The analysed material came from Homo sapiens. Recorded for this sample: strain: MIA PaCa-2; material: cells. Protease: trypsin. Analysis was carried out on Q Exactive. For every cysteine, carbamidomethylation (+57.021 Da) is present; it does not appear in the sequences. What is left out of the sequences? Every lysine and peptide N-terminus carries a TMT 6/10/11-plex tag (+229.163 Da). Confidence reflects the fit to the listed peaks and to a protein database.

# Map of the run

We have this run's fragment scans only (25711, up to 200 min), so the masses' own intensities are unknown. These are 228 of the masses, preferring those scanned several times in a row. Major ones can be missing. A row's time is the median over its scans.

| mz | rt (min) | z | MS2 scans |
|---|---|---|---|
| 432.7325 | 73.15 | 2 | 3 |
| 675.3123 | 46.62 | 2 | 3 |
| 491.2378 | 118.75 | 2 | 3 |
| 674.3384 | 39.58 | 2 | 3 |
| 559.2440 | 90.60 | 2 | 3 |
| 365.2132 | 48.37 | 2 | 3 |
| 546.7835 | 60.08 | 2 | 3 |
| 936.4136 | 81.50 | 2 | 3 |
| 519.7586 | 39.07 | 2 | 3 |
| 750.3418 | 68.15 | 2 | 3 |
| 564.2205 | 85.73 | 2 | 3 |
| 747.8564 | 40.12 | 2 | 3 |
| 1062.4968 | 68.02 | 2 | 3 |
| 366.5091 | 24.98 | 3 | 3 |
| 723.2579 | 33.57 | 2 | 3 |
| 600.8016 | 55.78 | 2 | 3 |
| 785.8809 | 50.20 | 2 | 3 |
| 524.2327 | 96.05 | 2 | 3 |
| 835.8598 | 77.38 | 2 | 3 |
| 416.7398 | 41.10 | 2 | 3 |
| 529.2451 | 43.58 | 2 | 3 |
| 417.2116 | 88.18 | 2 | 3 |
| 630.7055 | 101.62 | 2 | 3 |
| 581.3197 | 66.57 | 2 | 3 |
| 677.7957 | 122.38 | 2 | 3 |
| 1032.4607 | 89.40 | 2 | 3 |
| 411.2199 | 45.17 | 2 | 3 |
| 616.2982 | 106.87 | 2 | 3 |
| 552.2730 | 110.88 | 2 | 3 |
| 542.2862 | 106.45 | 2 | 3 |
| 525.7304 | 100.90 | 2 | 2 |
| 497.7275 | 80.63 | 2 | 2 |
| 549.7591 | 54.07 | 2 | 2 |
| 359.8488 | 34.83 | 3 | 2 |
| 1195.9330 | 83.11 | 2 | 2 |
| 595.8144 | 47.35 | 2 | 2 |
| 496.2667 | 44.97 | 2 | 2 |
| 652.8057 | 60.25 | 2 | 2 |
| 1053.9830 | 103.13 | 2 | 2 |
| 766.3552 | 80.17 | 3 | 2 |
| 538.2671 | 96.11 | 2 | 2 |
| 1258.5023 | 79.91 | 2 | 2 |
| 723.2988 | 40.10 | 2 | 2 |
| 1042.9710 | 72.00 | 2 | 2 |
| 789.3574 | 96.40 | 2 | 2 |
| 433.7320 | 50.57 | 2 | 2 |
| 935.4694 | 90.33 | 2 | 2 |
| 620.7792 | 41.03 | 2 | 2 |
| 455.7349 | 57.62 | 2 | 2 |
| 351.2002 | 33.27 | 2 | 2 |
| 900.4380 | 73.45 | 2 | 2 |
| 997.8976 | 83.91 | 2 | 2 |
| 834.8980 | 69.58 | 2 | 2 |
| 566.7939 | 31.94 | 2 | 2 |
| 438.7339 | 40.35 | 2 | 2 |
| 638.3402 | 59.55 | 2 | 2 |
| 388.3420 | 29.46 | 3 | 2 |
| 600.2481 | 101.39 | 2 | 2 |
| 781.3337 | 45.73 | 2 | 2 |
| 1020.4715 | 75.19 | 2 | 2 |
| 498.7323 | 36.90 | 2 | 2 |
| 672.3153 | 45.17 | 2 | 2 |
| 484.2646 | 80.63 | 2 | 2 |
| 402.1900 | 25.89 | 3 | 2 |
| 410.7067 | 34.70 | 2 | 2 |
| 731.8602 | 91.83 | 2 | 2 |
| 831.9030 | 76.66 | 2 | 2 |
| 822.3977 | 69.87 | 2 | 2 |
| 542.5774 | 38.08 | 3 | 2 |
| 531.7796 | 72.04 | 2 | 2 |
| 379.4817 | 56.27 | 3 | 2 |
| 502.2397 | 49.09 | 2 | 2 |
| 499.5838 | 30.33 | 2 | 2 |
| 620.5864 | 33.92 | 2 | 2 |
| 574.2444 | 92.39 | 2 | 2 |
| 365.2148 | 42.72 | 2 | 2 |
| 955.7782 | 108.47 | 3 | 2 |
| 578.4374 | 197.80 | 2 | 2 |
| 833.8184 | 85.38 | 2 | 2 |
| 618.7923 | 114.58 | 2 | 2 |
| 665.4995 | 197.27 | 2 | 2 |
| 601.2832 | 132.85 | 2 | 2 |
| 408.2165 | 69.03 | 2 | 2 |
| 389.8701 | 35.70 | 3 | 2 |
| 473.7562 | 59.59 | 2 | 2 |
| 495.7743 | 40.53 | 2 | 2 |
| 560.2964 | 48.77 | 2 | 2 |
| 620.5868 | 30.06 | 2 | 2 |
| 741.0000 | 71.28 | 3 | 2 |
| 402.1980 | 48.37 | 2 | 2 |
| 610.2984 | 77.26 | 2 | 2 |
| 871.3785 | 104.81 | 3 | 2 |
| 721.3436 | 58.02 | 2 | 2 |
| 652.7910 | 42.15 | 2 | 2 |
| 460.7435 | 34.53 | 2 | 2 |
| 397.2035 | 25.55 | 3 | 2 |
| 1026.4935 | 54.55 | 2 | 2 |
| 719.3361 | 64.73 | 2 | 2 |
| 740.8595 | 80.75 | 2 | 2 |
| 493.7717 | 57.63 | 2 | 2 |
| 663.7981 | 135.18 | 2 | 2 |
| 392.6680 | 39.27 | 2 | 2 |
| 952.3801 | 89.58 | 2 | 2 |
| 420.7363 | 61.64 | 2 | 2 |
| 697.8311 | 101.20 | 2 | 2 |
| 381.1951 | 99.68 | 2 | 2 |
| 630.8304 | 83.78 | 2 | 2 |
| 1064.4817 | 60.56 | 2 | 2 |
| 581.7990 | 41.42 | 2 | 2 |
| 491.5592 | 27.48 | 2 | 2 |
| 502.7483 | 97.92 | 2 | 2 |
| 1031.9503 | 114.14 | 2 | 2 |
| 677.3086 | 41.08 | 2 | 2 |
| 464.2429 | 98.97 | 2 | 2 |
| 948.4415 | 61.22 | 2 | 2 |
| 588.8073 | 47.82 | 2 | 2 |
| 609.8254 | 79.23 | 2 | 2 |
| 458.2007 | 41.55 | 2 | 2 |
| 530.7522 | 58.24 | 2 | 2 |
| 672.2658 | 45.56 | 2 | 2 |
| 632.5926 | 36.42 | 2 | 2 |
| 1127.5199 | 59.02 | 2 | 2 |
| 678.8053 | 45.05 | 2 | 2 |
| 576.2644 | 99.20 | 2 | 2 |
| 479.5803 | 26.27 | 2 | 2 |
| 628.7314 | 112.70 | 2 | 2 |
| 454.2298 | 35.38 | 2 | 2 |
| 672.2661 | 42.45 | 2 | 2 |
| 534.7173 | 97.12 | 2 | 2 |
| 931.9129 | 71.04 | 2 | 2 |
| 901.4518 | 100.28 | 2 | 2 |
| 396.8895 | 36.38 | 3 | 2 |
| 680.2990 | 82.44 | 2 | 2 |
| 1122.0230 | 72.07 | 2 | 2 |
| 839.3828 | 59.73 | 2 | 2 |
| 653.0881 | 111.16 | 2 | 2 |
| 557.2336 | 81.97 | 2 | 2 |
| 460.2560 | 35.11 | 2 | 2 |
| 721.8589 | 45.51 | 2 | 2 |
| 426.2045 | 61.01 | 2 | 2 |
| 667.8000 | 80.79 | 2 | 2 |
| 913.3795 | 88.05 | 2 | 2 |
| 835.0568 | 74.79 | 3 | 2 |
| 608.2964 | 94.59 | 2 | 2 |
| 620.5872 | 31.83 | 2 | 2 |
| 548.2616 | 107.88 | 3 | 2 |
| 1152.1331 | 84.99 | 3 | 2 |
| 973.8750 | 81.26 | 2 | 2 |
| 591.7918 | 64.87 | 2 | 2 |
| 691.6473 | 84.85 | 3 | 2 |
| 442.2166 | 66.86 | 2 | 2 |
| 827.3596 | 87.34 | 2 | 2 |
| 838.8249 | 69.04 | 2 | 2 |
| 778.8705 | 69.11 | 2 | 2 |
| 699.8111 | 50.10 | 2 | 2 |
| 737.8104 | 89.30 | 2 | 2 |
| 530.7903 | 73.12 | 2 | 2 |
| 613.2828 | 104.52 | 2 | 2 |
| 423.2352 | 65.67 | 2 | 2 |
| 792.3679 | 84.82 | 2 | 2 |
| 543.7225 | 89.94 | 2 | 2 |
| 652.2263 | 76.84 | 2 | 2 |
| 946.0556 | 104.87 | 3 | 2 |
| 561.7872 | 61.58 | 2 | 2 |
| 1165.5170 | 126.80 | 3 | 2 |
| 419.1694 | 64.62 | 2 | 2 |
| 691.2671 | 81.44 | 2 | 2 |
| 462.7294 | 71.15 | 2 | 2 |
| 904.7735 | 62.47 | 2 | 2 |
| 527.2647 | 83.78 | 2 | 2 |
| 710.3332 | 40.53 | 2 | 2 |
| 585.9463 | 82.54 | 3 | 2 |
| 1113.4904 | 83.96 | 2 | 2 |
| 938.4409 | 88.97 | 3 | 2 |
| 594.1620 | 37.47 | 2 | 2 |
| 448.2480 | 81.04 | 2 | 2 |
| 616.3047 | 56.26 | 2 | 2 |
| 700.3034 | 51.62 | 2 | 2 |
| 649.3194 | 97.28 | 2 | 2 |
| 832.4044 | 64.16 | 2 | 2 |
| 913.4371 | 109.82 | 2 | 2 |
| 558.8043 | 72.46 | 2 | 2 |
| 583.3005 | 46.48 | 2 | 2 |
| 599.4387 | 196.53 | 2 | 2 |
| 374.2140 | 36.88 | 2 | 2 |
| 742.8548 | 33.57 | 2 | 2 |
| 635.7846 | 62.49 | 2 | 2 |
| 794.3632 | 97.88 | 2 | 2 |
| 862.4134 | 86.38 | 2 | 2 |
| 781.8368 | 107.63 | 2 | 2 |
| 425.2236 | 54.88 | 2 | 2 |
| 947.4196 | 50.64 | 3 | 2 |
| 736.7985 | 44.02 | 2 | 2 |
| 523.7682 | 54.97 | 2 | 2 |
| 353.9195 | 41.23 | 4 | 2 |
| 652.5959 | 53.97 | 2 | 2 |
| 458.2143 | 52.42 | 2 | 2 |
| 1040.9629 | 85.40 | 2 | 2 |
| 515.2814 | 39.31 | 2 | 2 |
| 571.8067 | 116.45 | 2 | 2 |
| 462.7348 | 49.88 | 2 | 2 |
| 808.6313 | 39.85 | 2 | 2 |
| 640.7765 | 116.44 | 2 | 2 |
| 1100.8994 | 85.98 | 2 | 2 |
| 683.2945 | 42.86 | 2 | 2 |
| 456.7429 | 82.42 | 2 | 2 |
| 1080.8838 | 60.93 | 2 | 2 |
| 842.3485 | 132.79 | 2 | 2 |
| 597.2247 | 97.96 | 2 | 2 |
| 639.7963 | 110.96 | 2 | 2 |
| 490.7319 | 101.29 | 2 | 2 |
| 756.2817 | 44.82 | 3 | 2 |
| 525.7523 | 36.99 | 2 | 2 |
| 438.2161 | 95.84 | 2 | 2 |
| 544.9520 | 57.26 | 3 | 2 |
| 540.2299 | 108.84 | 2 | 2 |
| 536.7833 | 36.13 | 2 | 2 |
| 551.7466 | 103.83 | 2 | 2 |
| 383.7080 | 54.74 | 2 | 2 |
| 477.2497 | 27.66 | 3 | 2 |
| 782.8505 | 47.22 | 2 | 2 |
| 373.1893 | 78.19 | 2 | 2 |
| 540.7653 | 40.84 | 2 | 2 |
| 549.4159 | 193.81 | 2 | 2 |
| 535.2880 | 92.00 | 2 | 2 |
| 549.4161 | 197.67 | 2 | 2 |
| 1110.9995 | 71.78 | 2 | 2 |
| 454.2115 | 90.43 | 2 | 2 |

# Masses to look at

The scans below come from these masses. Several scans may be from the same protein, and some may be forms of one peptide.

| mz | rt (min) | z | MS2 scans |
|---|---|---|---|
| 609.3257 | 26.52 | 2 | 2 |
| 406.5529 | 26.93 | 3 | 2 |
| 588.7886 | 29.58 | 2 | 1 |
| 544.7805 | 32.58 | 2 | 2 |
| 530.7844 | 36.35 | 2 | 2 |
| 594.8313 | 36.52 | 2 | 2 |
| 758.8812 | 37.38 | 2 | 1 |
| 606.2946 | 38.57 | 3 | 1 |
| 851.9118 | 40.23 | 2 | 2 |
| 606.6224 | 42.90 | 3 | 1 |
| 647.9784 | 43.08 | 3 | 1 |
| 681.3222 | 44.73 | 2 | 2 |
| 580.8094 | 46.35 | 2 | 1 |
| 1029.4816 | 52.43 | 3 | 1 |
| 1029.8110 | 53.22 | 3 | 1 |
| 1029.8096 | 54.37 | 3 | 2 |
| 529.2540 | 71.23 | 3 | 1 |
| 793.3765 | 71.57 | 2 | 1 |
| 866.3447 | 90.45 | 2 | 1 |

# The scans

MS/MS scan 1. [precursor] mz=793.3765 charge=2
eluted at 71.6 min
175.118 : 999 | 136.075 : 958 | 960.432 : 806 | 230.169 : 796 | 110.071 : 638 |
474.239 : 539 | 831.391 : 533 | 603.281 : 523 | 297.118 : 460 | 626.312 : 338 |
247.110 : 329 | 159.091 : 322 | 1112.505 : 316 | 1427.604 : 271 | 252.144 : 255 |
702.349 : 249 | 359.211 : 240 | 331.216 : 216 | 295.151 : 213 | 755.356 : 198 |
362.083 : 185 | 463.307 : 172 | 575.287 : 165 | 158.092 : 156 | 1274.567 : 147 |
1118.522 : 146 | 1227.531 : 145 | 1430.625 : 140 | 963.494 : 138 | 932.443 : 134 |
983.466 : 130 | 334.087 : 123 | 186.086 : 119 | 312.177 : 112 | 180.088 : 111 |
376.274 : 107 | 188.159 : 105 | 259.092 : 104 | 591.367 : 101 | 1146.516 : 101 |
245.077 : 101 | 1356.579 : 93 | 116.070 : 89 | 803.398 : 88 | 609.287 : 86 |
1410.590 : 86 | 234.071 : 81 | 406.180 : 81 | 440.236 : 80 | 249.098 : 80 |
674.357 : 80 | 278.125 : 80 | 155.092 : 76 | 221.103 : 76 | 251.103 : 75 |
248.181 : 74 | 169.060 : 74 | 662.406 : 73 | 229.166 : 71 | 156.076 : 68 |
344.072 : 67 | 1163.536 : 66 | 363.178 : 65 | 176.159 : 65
Ions assigned: [(110.071, "imm. H"), (158.092, "y1-NH3+"), (159.091, "imm. W"), (175.118, "y1+"), (230.169, "cleaved tag"), (245.077, "internal DE"), (259.092, "internal EE"), (295.151, "y2-NH3+"), (312.177, "y2+"), (331.216, "a1+"), (359.211, "b1+"), (440.236, "y3+"), (474.239, "b2+"), (575.287, "a3+"), (603.281, "b3+"), (609.287, "y4-NH3+"), (626.312, "y4+"), (674.357, "a4+"), (702.349, "b4+"), (755.356, "y5+"), (803.398, "a5+"), (831.391, "b5+"), (932.443, "a6+"), (960.432, "b6+"), (983.466, "y7+"), (1112.505, "y8+"), (1118.522, "a7+"), (1146.516, "b7+"), (1227.531, "y9+"), (1274.567, "b8+")]
Call: EDEVEEWQHR
Certainty: 99%
From: Ezrin (EZR, P15311)

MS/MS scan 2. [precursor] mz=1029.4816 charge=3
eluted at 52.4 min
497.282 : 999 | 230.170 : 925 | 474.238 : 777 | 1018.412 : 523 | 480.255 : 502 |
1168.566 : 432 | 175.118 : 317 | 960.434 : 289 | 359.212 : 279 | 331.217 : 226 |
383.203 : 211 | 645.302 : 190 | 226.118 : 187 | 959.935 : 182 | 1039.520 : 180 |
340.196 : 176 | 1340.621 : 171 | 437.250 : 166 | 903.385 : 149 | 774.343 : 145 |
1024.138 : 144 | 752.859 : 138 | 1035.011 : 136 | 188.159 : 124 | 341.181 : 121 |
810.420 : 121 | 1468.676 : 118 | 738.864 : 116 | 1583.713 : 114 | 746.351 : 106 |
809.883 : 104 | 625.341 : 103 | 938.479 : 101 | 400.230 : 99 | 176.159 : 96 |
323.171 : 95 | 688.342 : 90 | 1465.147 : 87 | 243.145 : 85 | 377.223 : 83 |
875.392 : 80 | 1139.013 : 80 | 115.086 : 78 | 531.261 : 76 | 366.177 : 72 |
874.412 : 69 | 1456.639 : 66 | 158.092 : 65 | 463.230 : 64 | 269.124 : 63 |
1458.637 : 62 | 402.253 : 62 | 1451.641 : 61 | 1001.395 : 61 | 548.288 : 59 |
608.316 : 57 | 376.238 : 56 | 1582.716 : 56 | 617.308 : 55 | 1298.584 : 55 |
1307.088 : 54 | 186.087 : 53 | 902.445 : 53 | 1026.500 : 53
Ions assigned: [(158.092, "y1-NH3+"), (175.118, "y1+"), (186.087, "internal QG"), (226.118, "internal QP"), (230.170, "cleaved tag"), (323.171, "internal QPP"), (331.217, "a1+"), (359.212, "b1+"), (383.203, "y3-NH3+"), (400.230, "y3+"), (474.238, "b2+"), (480.255, "y4-NH3+"), (497.282, "y4+"), (531.261, "b3+"), (608.316, "y5-NH3+"), (617.308, "a4+"), (625.341, "y5+"), (645.302, "b4+"), (688.342, "b8++"), (746.351, "a5+"), (752.859, "b9++"), (774.343, "b5+"), (809.883, "b10++"), (810.420, "y7+"), (875.392, "a6+"), (903.385, "b6+"), (938.479, "y8+"), (959.935, "b13++"), (960.434, "b13++ isotope"), (1001.395, "b7-NH3+"), (1018.412, "b7+"), (1026.500, "y16-NH3++"), (1035.011, "y16++"), (1039.520, "y9+"), (1139.013, "b16++"), (1168.566, "y10+"), (1298.584, "y21-NH3++"), (1307.088, "y21++"), (1340.621, "y12+"), (1451.641, "y13-NH3+"), (1468.676, "y13+"), (1582.716, "y14+")]
Call: EDGNEEDKENQGDETQGQQPPQR
Certainty: 99%
From: Y-box-binding protein 1 (YBX1, P67809)

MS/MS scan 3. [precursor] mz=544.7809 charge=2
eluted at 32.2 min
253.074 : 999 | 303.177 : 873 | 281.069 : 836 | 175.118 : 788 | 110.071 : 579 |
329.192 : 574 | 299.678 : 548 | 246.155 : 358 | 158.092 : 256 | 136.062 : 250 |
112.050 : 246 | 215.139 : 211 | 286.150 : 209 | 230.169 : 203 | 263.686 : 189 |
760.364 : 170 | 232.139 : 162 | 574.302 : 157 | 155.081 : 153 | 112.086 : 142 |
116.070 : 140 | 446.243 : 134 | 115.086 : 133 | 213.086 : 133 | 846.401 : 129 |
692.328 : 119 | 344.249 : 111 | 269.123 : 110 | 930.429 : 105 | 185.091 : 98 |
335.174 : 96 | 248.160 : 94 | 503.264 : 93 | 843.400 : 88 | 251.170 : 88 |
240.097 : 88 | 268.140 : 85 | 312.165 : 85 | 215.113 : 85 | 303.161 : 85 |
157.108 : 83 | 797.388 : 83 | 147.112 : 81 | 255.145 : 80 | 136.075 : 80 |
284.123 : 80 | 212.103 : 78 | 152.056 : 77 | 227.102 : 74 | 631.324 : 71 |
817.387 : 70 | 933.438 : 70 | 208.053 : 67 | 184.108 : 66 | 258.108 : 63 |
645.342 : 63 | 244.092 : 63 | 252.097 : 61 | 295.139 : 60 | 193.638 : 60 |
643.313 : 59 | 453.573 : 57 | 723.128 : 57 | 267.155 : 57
Ions assigned: [(112.086, "imm. R-NH3"), (157.108, "y1-H2O+"), (158.092, "y1-NH3+"), (175.118, "y1+"), (230.169, "cleaved tag"), (244.092, "internal ADG"), (255.145, "y2-NH3+"), (312.165, "y3-NH3+"), (329.192, "y3+"), (446.243, "b2+"), (574.302, "b3+"), (643.313, "y6+"), (645.342, "b4+"), (760.364, "b5+"), (817.387, "b6+")]
Call: TDQADGPR
Certainty: 98%
From: Inner centromere protein (INCENP, Q9NQS7)

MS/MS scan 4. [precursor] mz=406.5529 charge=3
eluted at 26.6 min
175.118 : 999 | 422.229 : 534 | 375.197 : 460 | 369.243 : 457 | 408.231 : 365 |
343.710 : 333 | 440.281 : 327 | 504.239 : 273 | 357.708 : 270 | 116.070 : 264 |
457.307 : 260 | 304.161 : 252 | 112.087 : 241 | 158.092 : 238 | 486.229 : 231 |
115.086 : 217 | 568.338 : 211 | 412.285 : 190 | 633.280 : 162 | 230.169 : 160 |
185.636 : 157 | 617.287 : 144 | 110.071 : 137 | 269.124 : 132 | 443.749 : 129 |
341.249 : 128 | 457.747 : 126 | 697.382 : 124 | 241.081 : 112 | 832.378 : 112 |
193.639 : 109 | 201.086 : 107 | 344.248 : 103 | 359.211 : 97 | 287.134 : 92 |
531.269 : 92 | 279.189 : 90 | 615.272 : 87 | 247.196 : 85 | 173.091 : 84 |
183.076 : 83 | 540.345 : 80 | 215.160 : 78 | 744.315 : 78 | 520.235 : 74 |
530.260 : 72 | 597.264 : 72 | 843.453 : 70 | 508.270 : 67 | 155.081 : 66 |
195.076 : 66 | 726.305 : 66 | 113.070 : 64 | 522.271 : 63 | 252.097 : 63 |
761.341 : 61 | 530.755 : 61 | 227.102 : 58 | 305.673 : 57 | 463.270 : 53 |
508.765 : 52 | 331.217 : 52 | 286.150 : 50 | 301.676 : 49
Ions assigned: [(112.087, "imm. R-NH3"), (158.092, "y1-NH3+"), (173.091, "internal EA-CO"), (175.118, "y1+"), (183.076, "internal EA-H2O"), (193.639, "b1++"), (201.086, "internal EA"), (230.169, "cleaved tag"), (286.150, "y2-H2O+"), (287.134, "y2-NH3+"), (304.161, "y2+"), (357.708, "b4++"), (375.197, "y3+"), (422.229, "b5++"), (440.281, "b2-NH3+"), (457.307, "b2+"), (457.747, "b6++"), (486.229, "y4-H2O+"), (504.239, "y4+"), (522.271, "b7++"), (568.338, "b3-NH3+"), (615.272, "y5-H2O+"), (633.280, "y5+"), (697.382, "b4-NH3+"), (744.315, "y6-NH3+"), (761.341, "y6+"), (832.378, "y7+"), (843.453, "b5+")]
Call: RAQEEAER
Certainty: 99%
From: Ezrin (EZR, P15311)

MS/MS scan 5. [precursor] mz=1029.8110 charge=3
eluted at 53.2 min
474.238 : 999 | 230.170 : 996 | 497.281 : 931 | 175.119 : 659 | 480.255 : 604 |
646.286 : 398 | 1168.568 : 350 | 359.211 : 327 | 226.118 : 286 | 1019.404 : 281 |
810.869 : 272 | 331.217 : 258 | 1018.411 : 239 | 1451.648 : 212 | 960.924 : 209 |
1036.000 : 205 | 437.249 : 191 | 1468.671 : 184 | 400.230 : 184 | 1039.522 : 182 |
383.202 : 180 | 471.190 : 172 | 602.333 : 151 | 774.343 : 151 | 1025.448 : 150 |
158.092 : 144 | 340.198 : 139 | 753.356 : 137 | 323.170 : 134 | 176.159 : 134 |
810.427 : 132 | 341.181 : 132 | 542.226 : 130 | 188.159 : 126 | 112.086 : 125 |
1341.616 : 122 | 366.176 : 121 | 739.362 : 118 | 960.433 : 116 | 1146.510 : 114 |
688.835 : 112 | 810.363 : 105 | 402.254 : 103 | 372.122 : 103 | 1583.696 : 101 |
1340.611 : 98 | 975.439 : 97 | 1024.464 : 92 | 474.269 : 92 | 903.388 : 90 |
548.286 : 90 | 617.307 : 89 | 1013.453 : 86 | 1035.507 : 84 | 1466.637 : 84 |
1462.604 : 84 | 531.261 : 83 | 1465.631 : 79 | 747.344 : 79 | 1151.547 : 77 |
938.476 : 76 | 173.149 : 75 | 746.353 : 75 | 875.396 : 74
Compared with scan 2, the neutral mass is about 0.99 Da heavier. Recurring here: scan 2's y3+, y4+, y7+, y8+, y9+, y10+, y12+ and y13+. Moved by the same mass, divided by the ion's charge: scan 2's b10++ to 810.363, b13++ to 960.433, y14+ to 1583.696, y16++ to 1035.507.
Ions assigned: [(112.086, "imm. R-NH3"), (158.092, "y1-NH3+"), (175.119, "y1+"), (226.118, "internal QP"), (230.170, "cleaved tag"), (323.170, "internal QPP"), (331.217, "a1+"), (359.211, "b1+"), (383.202, "y3-NH3+"), (400.230, "y3+"), (474.238, "b2+"), (480.255, "y4-NH3+"), (497.281, "y4+"), (531.261, "b3+"), (602.333, "internal EDK"), (746.353, "a5+"), (774.343, "b5+"), (810.363, "b10++"), (810.427, "y7+"), (875.396, "a6+"), (903.388, "b6+"), (938.476, "y8+"), (960.433, "b13++"), (1018.411, "b7+"), (1035.507, "y16++"), (1036.000, "y16++ isotope"), (1039.522, "y9+"), (1151.547, "y10-NH3+"), (1168.568, "y10+"), (1340.611, "y12+"), (1341.616, "y12+ isotope"), (1451.648, "y13-NH3+"), (1468.671, "y13+"), (1583.696, "y14+")]
Call: EDGNEEDKEN(deam)QGDETQGQQPPQR
Certainty: 98%
From: Y-box-binding protein 1 (YBX1, P67809)

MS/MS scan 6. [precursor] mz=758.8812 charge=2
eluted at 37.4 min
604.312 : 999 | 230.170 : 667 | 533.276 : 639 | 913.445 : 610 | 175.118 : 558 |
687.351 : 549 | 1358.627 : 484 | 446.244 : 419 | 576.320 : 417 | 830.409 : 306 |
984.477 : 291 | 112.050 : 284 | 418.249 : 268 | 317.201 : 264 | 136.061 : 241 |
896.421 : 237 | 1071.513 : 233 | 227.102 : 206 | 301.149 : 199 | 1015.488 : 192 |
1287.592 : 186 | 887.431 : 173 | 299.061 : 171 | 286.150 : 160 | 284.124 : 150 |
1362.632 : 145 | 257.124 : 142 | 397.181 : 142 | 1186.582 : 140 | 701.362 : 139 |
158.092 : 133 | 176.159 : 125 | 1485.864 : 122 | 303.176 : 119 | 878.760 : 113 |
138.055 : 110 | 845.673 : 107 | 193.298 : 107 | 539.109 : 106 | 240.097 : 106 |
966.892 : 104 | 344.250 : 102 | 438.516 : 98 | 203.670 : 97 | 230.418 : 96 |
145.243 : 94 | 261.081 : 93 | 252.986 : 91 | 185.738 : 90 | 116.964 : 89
Ions assigned: [(158.092, "y1-NH3+"), (175.118, "y1+"), (227.102, "internal PE"), (230.170, "cleaved tag"), (257.124, "internal QQ"), (284.124, "internal PEG"), (286.150, "y2-NH3+"), (303.176, "y2+"), (317.201, "b1+"), (418.249, "a2+"), (446.244, "b2+"), (533.276, "b3+"), (576.320, "a4+"), (604.312, "b4+"), (687.351, "y6+"), (701.362, "b5+"), (830.409, "b6+"), (887.431, "b7+"), (896.421, "y8-NH3+"), (913.445, "y8+"), (984.477, "y9+"), (1015.488, "b8+"), (1071.513, "y10+")]
Call: SESAPEGQAQQR
Certainty: 99%
From: Y-box-binding protein 1 (YBX1, P67809)

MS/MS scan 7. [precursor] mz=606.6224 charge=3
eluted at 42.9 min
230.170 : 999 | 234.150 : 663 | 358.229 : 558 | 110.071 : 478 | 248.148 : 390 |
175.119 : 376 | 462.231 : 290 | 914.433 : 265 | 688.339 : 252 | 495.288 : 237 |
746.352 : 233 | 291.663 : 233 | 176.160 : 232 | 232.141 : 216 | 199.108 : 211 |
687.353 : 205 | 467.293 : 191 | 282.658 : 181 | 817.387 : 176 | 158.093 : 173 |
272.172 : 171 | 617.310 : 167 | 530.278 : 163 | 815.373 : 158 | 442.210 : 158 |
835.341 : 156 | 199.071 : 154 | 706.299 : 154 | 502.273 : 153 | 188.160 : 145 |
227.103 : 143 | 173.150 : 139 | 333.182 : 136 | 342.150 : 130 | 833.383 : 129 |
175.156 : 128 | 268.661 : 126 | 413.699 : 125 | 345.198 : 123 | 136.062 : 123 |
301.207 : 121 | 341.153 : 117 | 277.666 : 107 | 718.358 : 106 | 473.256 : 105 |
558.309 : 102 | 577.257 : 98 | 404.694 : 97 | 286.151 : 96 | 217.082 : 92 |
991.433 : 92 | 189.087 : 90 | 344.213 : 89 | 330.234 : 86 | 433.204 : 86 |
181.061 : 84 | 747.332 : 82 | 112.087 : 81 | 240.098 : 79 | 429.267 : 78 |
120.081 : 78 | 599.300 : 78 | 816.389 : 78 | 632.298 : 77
Ions assigned: [(112.087, "imm. R-NH3"), (158.093, "y1-NH3+"), (175.119, "y1+"), (230.170, "cleaved tag"), (286.151, "y2-NH3+"), (344.213, "b1+"), (473.256, "b2+"), (502.273, "y4+"), (530.278, "b3+"), (599.300, "b4-H2O+"), (617.310, "b4+"), (688.339, "y6+"), (718.358, "a5+"), (746.352, "b5+"), (815.373, "b6-H2O+"), (817.387, "y7+"), (833.383, "b6+"), (914.433, "y8+")]
Call: NEGSESAPEGQ(deam)AQQR
Certainty: 90%
From: Y-box-binding protein 1 (YBX1, P67809)

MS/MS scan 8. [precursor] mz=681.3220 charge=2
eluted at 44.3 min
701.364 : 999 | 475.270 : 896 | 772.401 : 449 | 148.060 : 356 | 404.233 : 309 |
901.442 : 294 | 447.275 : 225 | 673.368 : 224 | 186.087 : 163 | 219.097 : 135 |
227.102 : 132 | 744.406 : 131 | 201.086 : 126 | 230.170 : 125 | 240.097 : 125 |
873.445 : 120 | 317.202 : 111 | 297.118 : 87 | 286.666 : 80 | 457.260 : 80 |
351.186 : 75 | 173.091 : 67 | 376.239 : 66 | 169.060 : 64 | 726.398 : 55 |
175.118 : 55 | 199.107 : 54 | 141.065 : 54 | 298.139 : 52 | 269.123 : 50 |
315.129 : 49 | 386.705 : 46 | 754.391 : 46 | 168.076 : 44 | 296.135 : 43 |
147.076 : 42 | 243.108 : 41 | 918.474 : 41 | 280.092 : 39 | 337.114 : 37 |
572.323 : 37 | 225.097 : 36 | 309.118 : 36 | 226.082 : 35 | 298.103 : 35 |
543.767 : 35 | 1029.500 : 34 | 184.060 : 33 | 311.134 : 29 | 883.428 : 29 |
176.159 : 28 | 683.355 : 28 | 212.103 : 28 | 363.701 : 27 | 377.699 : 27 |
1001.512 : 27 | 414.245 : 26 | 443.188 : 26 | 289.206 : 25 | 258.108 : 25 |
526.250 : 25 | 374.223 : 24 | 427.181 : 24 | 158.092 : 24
Ions assigned: [(148.060, "y1+"), (158.092, "internal QG-CO"), (186.087, "internal QG"), (199.107, "internal PE-CO"), (201.086, "y2-H2O+"), (219.097, "y2+"), (227.102, "internal PE"), (230.170, "cleaved tag"), (243.108, "internal QGG"), (258.108, "y3-H2O+"), (289.206, "a1+"), (298.139, "internal APE"), (315.129, "y4-H2O+"), (317.202, "b1+"), (376.239, "a2+"), (404.233, "b2+"), (427.181, "internal PEAE"), (443.188, "y5-H2O+"), (447.275, "a3+"), (457.260, "b3-H2O+"), (475.270, "b3+"), (572.323, "b4+"), (673.368, "a5+"), (683.355, "b5-H2O+"), (701.364, "b5+"), (744.406, "a6+"), (754.391, "b6-H2O+"), (772.401, "b6+"), (873.445, "a7+"), (883.428, "b7-H2O+"), (901.442, "b7+"), (1001.512, "a8+"), (1029.500, "b8+")]
Call: SSAPEAEQGGAE
Certainty: 99%
From: Y-box-binding protein 1 (YBX1, P67809)

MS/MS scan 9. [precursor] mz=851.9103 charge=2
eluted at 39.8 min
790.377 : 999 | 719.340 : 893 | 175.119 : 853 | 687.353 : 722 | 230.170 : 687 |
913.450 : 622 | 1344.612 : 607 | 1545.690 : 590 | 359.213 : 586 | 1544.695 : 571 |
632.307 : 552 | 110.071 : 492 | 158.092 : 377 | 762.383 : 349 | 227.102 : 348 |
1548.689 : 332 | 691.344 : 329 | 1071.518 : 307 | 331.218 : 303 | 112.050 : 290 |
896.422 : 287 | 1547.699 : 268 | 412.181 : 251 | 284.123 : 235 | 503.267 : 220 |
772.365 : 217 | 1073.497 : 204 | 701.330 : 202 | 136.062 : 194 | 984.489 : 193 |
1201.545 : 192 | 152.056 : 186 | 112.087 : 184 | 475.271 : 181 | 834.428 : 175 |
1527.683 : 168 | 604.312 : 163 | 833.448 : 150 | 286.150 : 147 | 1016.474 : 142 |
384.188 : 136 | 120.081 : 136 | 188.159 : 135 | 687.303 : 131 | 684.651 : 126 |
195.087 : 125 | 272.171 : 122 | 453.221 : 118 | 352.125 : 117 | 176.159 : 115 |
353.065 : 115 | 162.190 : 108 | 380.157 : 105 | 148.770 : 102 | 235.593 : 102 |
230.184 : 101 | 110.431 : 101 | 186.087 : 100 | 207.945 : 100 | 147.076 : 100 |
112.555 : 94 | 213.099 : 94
Relative to scan 6, this peptide measures about 186.06 Da heavier. Shared peaks include that scan's y1+, y6+, y8+, y9+ and y10+. Shifted by that mass: scan 6's b1+ to 503.267 (b3+ here), b2+ to 632.307 (b4+ here), b3+ to 719.340 (b5+ here), b4+ to 790.377 (b6+ here), b6+ to 1016.474 (b8+ here).
Ions assigned: [(112.087, "imm. R-NH3"), (158.092, "y1-NH3+"), (175.119, "y1+"), (186.087, "internal GQ"), (227.102, "internal PE"), (230.170, "cleaved tag"), (284.123, "internal PEG"), (286.150, "y2-NH3+"), (331.218, "a1+"), (359.213, "b1+"), (412.181, "internal PEGQ"), (475.271, "a3+"), (503.267, "b3+"), (604.312, "a4+"), (632.307, "b4+"), (687.353, "y6+"), (691.344, "a5+"), (701.330, "b5-H2O+"), (719.340, "b5+"), (762.383, "a6+"), (772.365, "b6-H2O+"), (790.377, "b6+"), (896.422, "y8-NH3+"), (913.450, "y8+"), (984.489, "y9+"), (1016.474, "b8+"), (1071.518, "y10+"), (1073.497, "b9+"), (1201.545, "b10+"), (1344.612, "y13+")]
Call: EGSESAPEGQAQQR
Certainty: 99%
From: Y-box-binding protein 1 (YBX1, P67809)

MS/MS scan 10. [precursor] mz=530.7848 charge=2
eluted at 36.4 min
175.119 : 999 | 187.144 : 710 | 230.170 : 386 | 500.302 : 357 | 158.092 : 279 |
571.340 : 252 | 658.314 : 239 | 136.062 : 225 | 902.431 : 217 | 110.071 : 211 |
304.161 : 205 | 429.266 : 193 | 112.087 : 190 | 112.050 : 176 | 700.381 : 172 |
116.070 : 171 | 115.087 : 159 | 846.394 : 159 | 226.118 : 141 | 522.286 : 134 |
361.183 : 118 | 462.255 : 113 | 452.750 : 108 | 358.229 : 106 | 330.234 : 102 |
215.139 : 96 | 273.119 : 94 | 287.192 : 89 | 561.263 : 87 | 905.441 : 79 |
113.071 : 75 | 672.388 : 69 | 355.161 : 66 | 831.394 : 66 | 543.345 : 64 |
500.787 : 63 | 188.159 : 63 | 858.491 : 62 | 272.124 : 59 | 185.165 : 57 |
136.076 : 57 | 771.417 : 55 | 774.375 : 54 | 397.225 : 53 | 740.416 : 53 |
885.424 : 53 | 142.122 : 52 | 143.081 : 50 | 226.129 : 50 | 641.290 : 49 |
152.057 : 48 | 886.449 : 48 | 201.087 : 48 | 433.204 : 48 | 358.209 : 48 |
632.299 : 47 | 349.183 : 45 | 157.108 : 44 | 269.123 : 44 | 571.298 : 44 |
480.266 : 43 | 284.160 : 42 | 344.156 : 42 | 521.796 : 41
Ions assigned: [(112.087, "imm. R-NH3"), (157.108, "y1-H2O+"), (158.092, "y1-NH3+"), (175.119, "y1+"), (230.170, "cleaved tag"), (272.124, "internal AAE"), (273.119, "y2-NH3+"), (287.192, "b1+"), (330.234, "a2+"), (344.156, "y3-NH3+"), (358.229, "b2+"), (361.183, "y3+"), (429.266, "b3+"), (500.302, "b4+"), (543.345, "a5+"), (561.263, "y5+"), (571.340, "b5+"), (632.299, "y6+"), (672.388, "a6+"), (700.381, "b6+"), (771.417, "b7+"), (774.375, "y8+"), (886.449, "b8+")]
Call: GAAAAEADR
Certainty: 99%
From: RNA-binding protein 7 (RBM7, Q9Y580)

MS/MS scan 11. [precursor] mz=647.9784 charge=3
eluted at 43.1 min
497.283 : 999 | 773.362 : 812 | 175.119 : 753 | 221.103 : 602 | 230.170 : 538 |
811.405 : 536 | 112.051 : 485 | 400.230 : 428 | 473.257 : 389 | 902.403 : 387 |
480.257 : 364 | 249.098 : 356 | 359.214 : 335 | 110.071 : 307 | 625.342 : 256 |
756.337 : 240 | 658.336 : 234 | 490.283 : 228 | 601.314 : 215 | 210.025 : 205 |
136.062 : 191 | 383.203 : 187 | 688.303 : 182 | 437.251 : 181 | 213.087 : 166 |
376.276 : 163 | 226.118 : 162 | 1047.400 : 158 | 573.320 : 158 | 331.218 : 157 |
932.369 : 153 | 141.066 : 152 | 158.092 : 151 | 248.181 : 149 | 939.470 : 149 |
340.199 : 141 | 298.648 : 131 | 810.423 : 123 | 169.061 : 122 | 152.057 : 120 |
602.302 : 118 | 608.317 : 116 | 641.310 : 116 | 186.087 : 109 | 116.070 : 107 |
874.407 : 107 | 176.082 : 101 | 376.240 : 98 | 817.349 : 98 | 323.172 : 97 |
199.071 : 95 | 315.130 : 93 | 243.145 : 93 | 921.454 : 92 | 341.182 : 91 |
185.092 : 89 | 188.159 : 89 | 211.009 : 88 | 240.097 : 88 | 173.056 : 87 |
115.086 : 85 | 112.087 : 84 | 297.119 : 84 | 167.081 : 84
Ions assigned: [(112.087, "imm. R-NH3"), (158.092, "y1-NH3+"), (173.056, "internal GD"), (175.119, "y1+"), (186.087, "internal QG"), (226.118, "internal QP"), (230.170, "cleaved tag"), (315.130, "internal QGQ(deam)"), (323.172, "internal QPP"), (331.218, "a1+"), (359.214, "b1+"), (383.203, "y3-NH3+"), (400.230, "y3+"), (473.257, "b2+"), (480.257, "y4-NH3+"), (497.283, "y4+"), (573.320, "a3+"), (601.314, "b3+"), (608.317, "y5-NH3+"), (625.342, "y5+"), (641.310, "b4-NH3+"), (658.336, "b4+"), (756.337, "b5-NH3+"), (773.362, "b5+"), (811.405, "y7+"), (874.407, "a6+"), (902.403, "b6+"), (939.470, "y8+")]
Call: ENQGDETQGQ(deam)QPPQR
Certainty: 50%
Other contenders: ENQGDETQGQQPPQR isolated at M+1 (prob. 25%); ENQGDETQ(deam)GQQPPQR (prob. 15%)
From: Y-box-binding protein 1 (YBX1, P67809)

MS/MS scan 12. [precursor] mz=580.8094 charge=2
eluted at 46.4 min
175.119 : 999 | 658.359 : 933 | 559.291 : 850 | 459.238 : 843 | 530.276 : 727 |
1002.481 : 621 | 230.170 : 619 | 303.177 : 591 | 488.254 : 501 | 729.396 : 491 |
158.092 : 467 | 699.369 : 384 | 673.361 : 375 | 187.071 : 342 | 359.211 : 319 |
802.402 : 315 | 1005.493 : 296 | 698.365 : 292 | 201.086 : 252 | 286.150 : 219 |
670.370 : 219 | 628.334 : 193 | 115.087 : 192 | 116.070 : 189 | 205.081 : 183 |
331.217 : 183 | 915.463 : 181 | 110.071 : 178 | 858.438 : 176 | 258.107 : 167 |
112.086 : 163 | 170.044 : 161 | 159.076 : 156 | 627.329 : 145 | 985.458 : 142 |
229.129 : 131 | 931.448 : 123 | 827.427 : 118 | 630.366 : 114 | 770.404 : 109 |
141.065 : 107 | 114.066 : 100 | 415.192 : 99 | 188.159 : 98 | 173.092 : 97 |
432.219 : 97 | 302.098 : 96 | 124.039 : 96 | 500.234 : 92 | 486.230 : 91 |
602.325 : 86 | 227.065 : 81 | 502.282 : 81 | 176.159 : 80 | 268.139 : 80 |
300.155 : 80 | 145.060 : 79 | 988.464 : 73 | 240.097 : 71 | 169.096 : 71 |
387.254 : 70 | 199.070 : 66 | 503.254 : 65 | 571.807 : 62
Ions assigned: [(112.086, "imm. R-NH3"), (158.092, "y1-NH3+"), (159.076, "internal EG-CO"), (173.092, "internal EA-CO"), (175.119, "y1+"), (187.071, "internal EG"), (201.086, "internal EA"), (229.129, "y2-NH3+"), (230.170, "cleaved tag"), (240.097, "internal AEG-H2O"), (258.107, "internal AEG"), (286.150, "y3-NH3+"), (300.155, "internal EAV"), (303.177, "y3+"), (331.217, "a1+"), (359.211, "b1+"), (415.192, "y4-NH3+"), (432.219, "y4+"), (486.230, "y5-NH3+"), (488.254, "b2+"), (503.254, "y5+"), (559.291, "b3+"), (571.807, "prec-H2O++"), (602.325, "y6+"), (630.366, "a4+"), (658.359, "b4+"), (673.361, "y7+"), (729.396, "b5+"), (802.402, "y8+"), (858.438, "b6+"), (915.463, "b7+")]
Call: EEAVAEGAR
Certainty: 99%
From: Interferon regulatory factor 2-binding protein 1 (IRF2BP1, Q8IU81)

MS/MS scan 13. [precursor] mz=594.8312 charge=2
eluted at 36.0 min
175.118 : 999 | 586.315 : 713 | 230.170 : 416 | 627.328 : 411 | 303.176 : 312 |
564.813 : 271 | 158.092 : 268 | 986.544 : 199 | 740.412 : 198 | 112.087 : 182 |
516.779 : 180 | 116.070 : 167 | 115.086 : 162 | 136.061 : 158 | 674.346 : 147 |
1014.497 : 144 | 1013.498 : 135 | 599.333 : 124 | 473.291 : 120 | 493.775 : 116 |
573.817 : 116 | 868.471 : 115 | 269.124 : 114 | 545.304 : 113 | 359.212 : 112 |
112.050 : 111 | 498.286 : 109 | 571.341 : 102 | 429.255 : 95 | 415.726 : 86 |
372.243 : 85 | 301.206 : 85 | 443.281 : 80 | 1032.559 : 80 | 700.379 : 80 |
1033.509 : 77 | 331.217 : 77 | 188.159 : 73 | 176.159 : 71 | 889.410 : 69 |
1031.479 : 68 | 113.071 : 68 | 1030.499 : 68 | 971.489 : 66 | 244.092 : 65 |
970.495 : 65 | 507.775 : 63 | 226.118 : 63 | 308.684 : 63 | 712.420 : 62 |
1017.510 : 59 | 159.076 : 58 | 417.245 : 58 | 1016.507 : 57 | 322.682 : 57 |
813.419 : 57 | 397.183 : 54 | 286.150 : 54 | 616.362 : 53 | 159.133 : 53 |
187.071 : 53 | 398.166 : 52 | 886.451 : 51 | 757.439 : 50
Ions assigned: [(112.087, "imm. R-NH3"), (158.092, "y1-NH3+"), (175.118, "y1+"), (230.170, "cleaved tag"), (286.150, "y2-H2O+"), (331.217, "a1+"), (359.212, "b1+"), (415.726, "y6++"), (498.286, "b2-NH3+"), (507.775, "b6++"), (545.304, "y4+"), (586.315, "prec-NH3++"), (616.362, "a3+"), (627.328, "b3-NH3+"), (674.346, "y5+"), (740.412, "b4-NH3+"), (757.439, "b4+"), (813.419, "y6-NH3+"), (868.471, "b5-NH3+")]
Call: EREIQER
Certainty: 40%
Other contenders: ERELQER (prob. 40%); EREELQR (prob. 15%)
From: Inner centromere protein (INCENP, Q9NQS7) (or a close relative), if the peptide is right

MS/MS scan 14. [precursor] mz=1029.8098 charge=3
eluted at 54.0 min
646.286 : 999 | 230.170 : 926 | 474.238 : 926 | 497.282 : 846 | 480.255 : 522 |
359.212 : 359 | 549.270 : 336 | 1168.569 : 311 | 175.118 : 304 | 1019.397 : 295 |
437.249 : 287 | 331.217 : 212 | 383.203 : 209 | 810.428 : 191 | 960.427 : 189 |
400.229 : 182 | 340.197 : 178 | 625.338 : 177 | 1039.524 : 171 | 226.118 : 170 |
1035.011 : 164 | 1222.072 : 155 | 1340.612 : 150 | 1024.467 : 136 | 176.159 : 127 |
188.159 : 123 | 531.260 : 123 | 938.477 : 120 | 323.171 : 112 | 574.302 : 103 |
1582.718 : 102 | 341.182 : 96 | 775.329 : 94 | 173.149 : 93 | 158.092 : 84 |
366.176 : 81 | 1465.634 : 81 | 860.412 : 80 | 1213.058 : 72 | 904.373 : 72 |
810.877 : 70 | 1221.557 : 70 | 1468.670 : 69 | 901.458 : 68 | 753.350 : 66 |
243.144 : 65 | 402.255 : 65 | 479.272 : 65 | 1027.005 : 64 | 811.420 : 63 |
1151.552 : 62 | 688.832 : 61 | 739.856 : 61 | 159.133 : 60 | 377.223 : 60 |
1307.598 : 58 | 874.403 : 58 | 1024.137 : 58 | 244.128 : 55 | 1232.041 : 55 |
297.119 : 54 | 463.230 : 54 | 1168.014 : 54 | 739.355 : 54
Same precursor as scan 5. A modification may sit on another residue here, which would move the fragments between the two sites. Shared peaks include scan 5's y1+, y3+, y4+, y8+, y9+, y10+, y12+ and y13+.
Ions assigned: [(158.092, "y1-NH3+"), (175.118, "y1+"), (226.118, "internal QP"), (230.170, "cleaved tag"), (323.171, "internal QPP"), (331.217, "a1+"), (359.212, "b1+"), (383.203, "y3-NH3+"), (400.229, "y3+"), (474.238, "b2+"), (479.272, "y4-H2O+"), (480.255, "y4-NH3+"), (497.282, "y4+"), (531.260, "b3+"), (625.338, "y5+"), (646.286, "b4+"), (688.832, "b8++"), (753.350, "b9++"), (775.329, "b5+"), (874.403, "b11++"), (904.373, "b6+"), (938.477, "y8+"), (960.427, "b13++"), (1019.397, "b7+"), (1024.137, "prec-NH3+++"), (1024.467, "prec-NH3+++ isotope"), (1035.011, "y16++"), (1039.524, "y9+"), (1168.014, "b17++"), (1168.569, "y10+"), (1213.058, "y19-NH3++"), (1221.557, "y19++"), (1232.041, "b18++"), (1307.598, "y21++"), (1340.612, "y12+"), (1468.670, "y13+"), (1582.718, "y14+")]
Call: EDGN(deam)EEDKENQGDETQGQQPPQR
Certainty: 99%
From: Y-box-binding protein 1 (YBX1, P67809)

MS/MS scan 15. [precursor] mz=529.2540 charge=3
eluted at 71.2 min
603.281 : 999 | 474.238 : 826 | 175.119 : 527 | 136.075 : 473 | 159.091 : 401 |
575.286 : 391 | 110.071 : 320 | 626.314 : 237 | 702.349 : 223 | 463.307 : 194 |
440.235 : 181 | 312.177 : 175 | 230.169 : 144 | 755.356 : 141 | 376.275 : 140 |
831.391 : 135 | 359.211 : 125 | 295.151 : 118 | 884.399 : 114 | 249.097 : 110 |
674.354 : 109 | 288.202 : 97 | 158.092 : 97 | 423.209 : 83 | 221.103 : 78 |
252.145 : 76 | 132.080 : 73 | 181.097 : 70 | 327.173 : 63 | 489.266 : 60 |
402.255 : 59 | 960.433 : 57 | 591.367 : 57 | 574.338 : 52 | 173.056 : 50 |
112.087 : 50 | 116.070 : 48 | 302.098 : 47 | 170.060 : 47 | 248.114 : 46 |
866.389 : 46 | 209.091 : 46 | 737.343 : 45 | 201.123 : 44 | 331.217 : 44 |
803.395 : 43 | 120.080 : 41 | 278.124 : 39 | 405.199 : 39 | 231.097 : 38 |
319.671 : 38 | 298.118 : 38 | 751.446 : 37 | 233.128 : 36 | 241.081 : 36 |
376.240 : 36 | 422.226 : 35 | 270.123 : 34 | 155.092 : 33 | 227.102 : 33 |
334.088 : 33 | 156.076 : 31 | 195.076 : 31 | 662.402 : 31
Same neutral mass as scan 1, at another charge and at about the same time. Shared peaks include that scan's b4+, b5+, b6+, y1+, y2+, y3+, y4+ and y5+.
Ions assigned: [(110.071, "imm. H"), (112.087, "imm. R-NH3"), (158.092, "y1-NH3+"), (159.091, "imm. W"), (175.119, "y1+"), (230.169, "cleaved tag"), (295.151, "y2-NH3+"), (312.177, "y2+"), (331.217, "a1+"), (359.211, "b1+"), (422.226, "y3-H2O+"), (423.209, "y3-NH3+"), (440.235, "y3+"), (474.238, "b2+"), (575.286, "a3+"), (603.281, "b3+"), (626.314, "y4+"), (674.354, "a4+"), (702.349, "b4+"), (737.343, "y5-H2O+"), (755.356, "y5+"), (803.395, "a5+"), (831.391, "b5+"), (866.389, "y6-H2O+"), (884.399, "y6+"), (960.433, "b6+")]
Call: EDEVEEWQHR
Certainty: 99%
From: Ezrin (EZR, P15311)

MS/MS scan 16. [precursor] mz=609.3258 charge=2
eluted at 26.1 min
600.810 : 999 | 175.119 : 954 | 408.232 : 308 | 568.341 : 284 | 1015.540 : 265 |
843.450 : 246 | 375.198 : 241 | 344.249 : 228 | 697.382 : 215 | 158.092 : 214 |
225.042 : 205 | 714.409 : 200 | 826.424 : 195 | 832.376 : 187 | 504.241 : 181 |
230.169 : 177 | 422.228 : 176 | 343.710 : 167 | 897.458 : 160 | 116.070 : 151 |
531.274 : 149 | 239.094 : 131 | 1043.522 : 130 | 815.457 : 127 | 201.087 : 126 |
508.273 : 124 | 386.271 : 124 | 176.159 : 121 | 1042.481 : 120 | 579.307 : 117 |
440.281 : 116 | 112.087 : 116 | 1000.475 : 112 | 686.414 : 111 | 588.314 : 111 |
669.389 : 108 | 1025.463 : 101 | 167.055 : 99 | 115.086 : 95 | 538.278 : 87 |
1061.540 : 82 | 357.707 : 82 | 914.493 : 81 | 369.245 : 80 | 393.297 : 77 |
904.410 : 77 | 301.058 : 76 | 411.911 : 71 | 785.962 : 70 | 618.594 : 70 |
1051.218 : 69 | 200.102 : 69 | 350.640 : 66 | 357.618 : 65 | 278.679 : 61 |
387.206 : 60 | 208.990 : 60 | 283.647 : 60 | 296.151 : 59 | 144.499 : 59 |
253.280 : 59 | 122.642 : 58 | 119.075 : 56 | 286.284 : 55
The same neutral mass as scan 4, at another charge and at about the same time. Shared peaks include that scan's b4++, b5+, b5++, y1+, y3+, y4+ and y7+.
Ions assigned: [(112.087, "imm. R-NH3"), (158.092, "y1-NH3+"), (175.119, "y1+"), (200.102, "internal AQ"), (201.087, "internal EA"), (230.169, "cleaved tag"), (357.707, "b4++"), (375.198, "y3+"), (386.271, "b1+"), (422.228, "b5++"), (440.281, "b2-NH3+"), (504.241, "y4+"), (568.341, "b3-NH3+"), (600.810, "prec-NH3++"), (686.414, "a4+"), (697.382, "b4-NH3+"), (714.409, "b4+"), (815.457, "a5+"), (826.424, "b5-NH3+"), (832.376, "y7+"), (843.450, "b5+"), (897.458, "b6-NH3+"), (914.493, "b6+"), (1015.540, "a7+"), (1043.522, "b7+")]
Call: RAQEEAER
Certainty: 90%
From: Ezrin (EZR, P15311)

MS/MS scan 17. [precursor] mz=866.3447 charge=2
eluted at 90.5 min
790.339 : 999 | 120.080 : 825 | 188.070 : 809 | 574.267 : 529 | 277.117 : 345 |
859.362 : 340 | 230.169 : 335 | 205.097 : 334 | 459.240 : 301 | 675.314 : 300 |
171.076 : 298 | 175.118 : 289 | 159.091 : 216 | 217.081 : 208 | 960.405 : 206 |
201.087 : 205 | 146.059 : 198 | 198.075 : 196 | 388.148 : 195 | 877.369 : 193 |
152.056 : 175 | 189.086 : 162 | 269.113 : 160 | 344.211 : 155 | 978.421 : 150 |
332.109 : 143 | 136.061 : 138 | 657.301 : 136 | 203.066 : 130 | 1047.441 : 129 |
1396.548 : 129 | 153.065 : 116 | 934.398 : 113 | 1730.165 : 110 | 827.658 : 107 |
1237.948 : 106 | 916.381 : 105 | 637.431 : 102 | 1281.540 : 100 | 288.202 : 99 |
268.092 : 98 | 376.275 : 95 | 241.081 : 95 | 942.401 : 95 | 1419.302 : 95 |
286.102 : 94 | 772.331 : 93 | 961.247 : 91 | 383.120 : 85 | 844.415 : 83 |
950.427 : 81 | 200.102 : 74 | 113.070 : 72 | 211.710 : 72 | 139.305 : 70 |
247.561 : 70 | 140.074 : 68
Ions assigned: [(159.091, "imm. W"), (205.097, "y1+"), (230.169, "cleaved tag"), (332.109, "internal DDT"), (344.211, "b1+"), (459.240, "b2+"), (574.267, "b3+"), (657.301, "b4-H2O+"), (675.314, "b4+"), (772.331, "b5-H2O+"), (790.339, "b5+"), (859.362, "b6-H2O+"), (877.369, "b6+"), (950.427, "a7+"), (960.405, "b7-H2O+"), (978.421, "b7+"), (1047.441, "b8-H2O+"), (1396.548, "b11+")]
Call: NDDTDSTSTDDMW
Certainty: 99%
From: Protein phosphatase 1A (PPM1A, P35813)

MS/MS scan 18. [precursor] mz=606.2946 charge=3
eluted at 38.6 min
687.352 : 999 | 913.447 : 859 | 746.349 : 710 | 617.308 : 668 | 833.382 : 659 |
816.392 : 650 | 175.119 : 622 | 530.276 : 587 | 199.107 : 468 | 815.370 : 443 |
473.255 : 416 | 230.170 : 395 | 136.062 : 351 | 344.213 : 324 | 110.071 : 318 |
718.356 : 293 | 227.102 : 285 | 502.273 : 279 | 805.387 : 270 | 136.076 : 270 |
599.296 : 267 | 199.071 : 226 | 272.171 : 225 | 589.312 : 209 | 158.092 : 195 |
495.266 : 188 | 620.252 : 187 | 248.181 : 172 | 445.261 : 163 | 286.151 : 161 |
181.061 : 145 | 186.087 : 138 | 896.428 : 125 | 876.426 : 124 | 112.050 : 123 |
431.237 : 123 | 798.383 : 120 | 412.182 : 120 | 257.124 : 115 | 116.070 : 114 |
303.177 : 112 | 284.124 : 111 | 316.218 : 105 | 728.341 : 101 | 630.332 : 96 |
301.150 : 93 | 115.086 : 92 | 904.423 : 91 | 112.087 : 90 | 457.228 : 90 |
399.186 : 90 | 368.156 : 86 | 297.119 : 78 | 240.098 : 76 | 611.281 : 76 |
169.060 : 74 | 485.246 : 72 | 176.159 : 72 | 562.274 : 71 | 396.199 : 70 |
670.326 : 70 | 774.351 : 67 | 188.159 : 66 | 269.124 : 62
Compared with scan 7, this peptide measures about 0.98 Da lighter. Recurring here: scan 7's b1+, b2+, b3+, b4+, b5+, b6+, y1+ and y4+. Shifted by that mass: that scan's y6+ to 687.352, y7+ to 816.392, y8+ to 913.447.
Ions assigned: [(112.087, "imm. R-NH3"), (158.092, "y1-NH3+"), (175.119, "y1+"), (186.087, "internal GQ"), (199.107, "internal PE-CO"), (227.102, "internal PE"), (230.170, "cleaved tag"), (257.124, "internal QQ"), (284.124, "internal PEG"), (286.151, "y2-NH3+"), (303.177, "y2+"), (316.218, "a1+"), (344.213, "b1+"), (412.182, "internal PEGQ"), (431.237, "y3+"), (445.261, "a2+"), (457.228, "y8++"), (473.255, "b2+"), (485.246, "y4-NH3+"), (502.273, "y4+"), (530.276, "b3+"), (589.312, "a4+"), (599.296, "b4-H2O+"), (611.281, "internal PEGQAQ"), (617.308, "b4+"), (630.332, "y5+"), (670.326, "y6-NH3+"), (687.352, "y6+"), (718.356, "a5+"), (728.341, "b5-H2O+"), (746.349, "b5+"), (798.383, "y7-H2O+"), (805.387, "a6+"), (815.370, "b6-H2O+"), (816.392, "y7+"), (833.382, "b6+"), (876.426, "a7+"), (896.428, "y8-NH3+"), (904.423, "b7+"), (913.447, "y8+")]
Call: NEGSESAPEGQAQQR
Certainty: 99%
From: Y-box-binding protein 1 (YBX1, P67809)

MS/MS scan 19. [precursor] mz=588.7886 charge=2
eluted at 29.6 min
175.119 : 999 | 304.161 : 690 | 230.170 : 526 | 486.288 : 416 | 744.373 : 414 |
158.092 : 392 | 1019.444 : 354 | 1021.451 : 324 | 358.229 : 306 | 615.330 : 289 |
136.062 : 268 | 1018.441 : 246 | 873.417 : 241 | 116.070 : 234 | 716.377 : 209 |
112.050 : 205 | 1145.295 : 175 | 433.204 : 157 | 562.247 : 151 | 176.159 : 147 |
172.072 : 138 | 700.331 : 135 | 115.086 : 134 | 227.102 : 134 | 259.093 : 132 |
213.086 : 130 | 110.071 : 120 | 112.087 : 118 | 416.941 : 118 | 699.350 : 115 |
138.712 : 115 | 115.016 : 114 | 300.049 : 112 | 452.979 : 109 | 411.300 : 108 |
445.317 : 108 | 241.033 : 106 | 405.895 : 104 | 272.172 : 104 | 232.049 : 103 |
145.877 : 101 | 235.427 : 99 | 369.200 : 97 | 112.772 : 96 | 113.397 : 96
Ions assigned: [(112.087, "imm. R-NH3"), (158.092, "y1-NH3+"), (175.119, "y1+"), (230.170, "cleaved tag"), (259.093, "internal EE"), (304.161, "y2+"), (358.229, "b1+"), (433.204, "y3+"), (486.288, "b2+"), (562.247, "y4+"), (615.330, "b3+"), (716.377, "a4+"), (744.373, "b4+"), (873.417, "b5+")]
Call: QQEEEER
Certainty: 99%
From: Inner centromere protein (INCENP, Q9NQS7) (or a close relative)

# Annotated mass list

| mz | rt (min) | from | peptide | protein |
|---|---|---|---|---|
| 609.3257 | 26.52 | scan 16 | RAQEEAER | EZR |
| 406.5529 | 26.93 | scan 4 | RAQEEAER | EZR |
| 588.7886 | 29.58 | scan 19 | QQEEEER | INCENP (or a close relative) |
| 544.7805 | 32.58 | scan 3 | TDQADGPR | INCENP |
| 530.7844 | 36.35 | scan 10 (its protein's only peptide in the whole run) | GAAAAEADR | RBM7 (rests on one peptide) |
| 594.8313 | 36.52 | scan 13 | EREIQER (only a guess) | INCENP (or a close relative), if the peptide is right |
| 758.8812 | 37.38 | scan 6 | SESAPEGQAQQR | YBX1 |
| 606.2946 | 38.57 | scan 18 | NEGSESAPEGQAQQR | YBX1 |
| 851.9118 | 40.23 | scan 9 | EGSESAPEGQAQQR | YBX1 |
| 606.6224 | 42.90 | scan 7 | NEGSESAPEGQ(deam)AQQR | YBX1 |
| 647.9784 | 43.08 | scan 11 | ENQGDETQGQ(deam)QPPQR (modification uncertain) | YBX1 |
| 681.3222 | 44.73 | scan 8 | SSAPEAEQGGAE | YBX1 |
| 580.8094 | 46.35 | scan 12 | EEAVAEGAR | IRF2BP1 |
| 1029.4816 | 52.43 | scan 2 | EDGNEEDKENQGDETQGQQPPQR | YBX1 |
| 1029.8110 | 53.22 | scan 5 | EDGNEEDKEN(deam)QGDETQGQQPPQR | YBX1 |
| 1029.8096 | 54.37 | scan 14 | EDGN(deam)EEDKENQGDETQGQQPPQR | YBX1 |
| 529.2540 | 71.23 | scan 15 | EDEVEEWQHR | EZR |
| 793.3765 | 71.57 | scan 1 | EDEVEEWQHR | EZR |
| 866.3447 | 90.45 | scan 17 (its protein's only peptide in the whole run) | NDDTDSTSTDDMW | PPM1A (rests on one peptide) |

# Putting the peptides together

- Scans 1, 4, 15 and 16: 2 peptides of Ezrin (EZR, P15311). These scans cover residues 381-388 and 439-448 of its 586 residues.
- Scans 2, 5, 6, 7, 8, 9, 11, 14 and 18: 6 peptides of Y-box-binding protein 1 (YBX1, P67809). These scans cover residues 171-185, 257-279 and 313-324 of its 324 residues.
- Scans 3 and 19: 2 peptides of Inner centromere protein (INCENP, Q9NQS7). These scans cover residues 434-441 and 652-658 of its 918 residues. 1 of the peptides could also come from a close relative. Scan 13 may belong here too.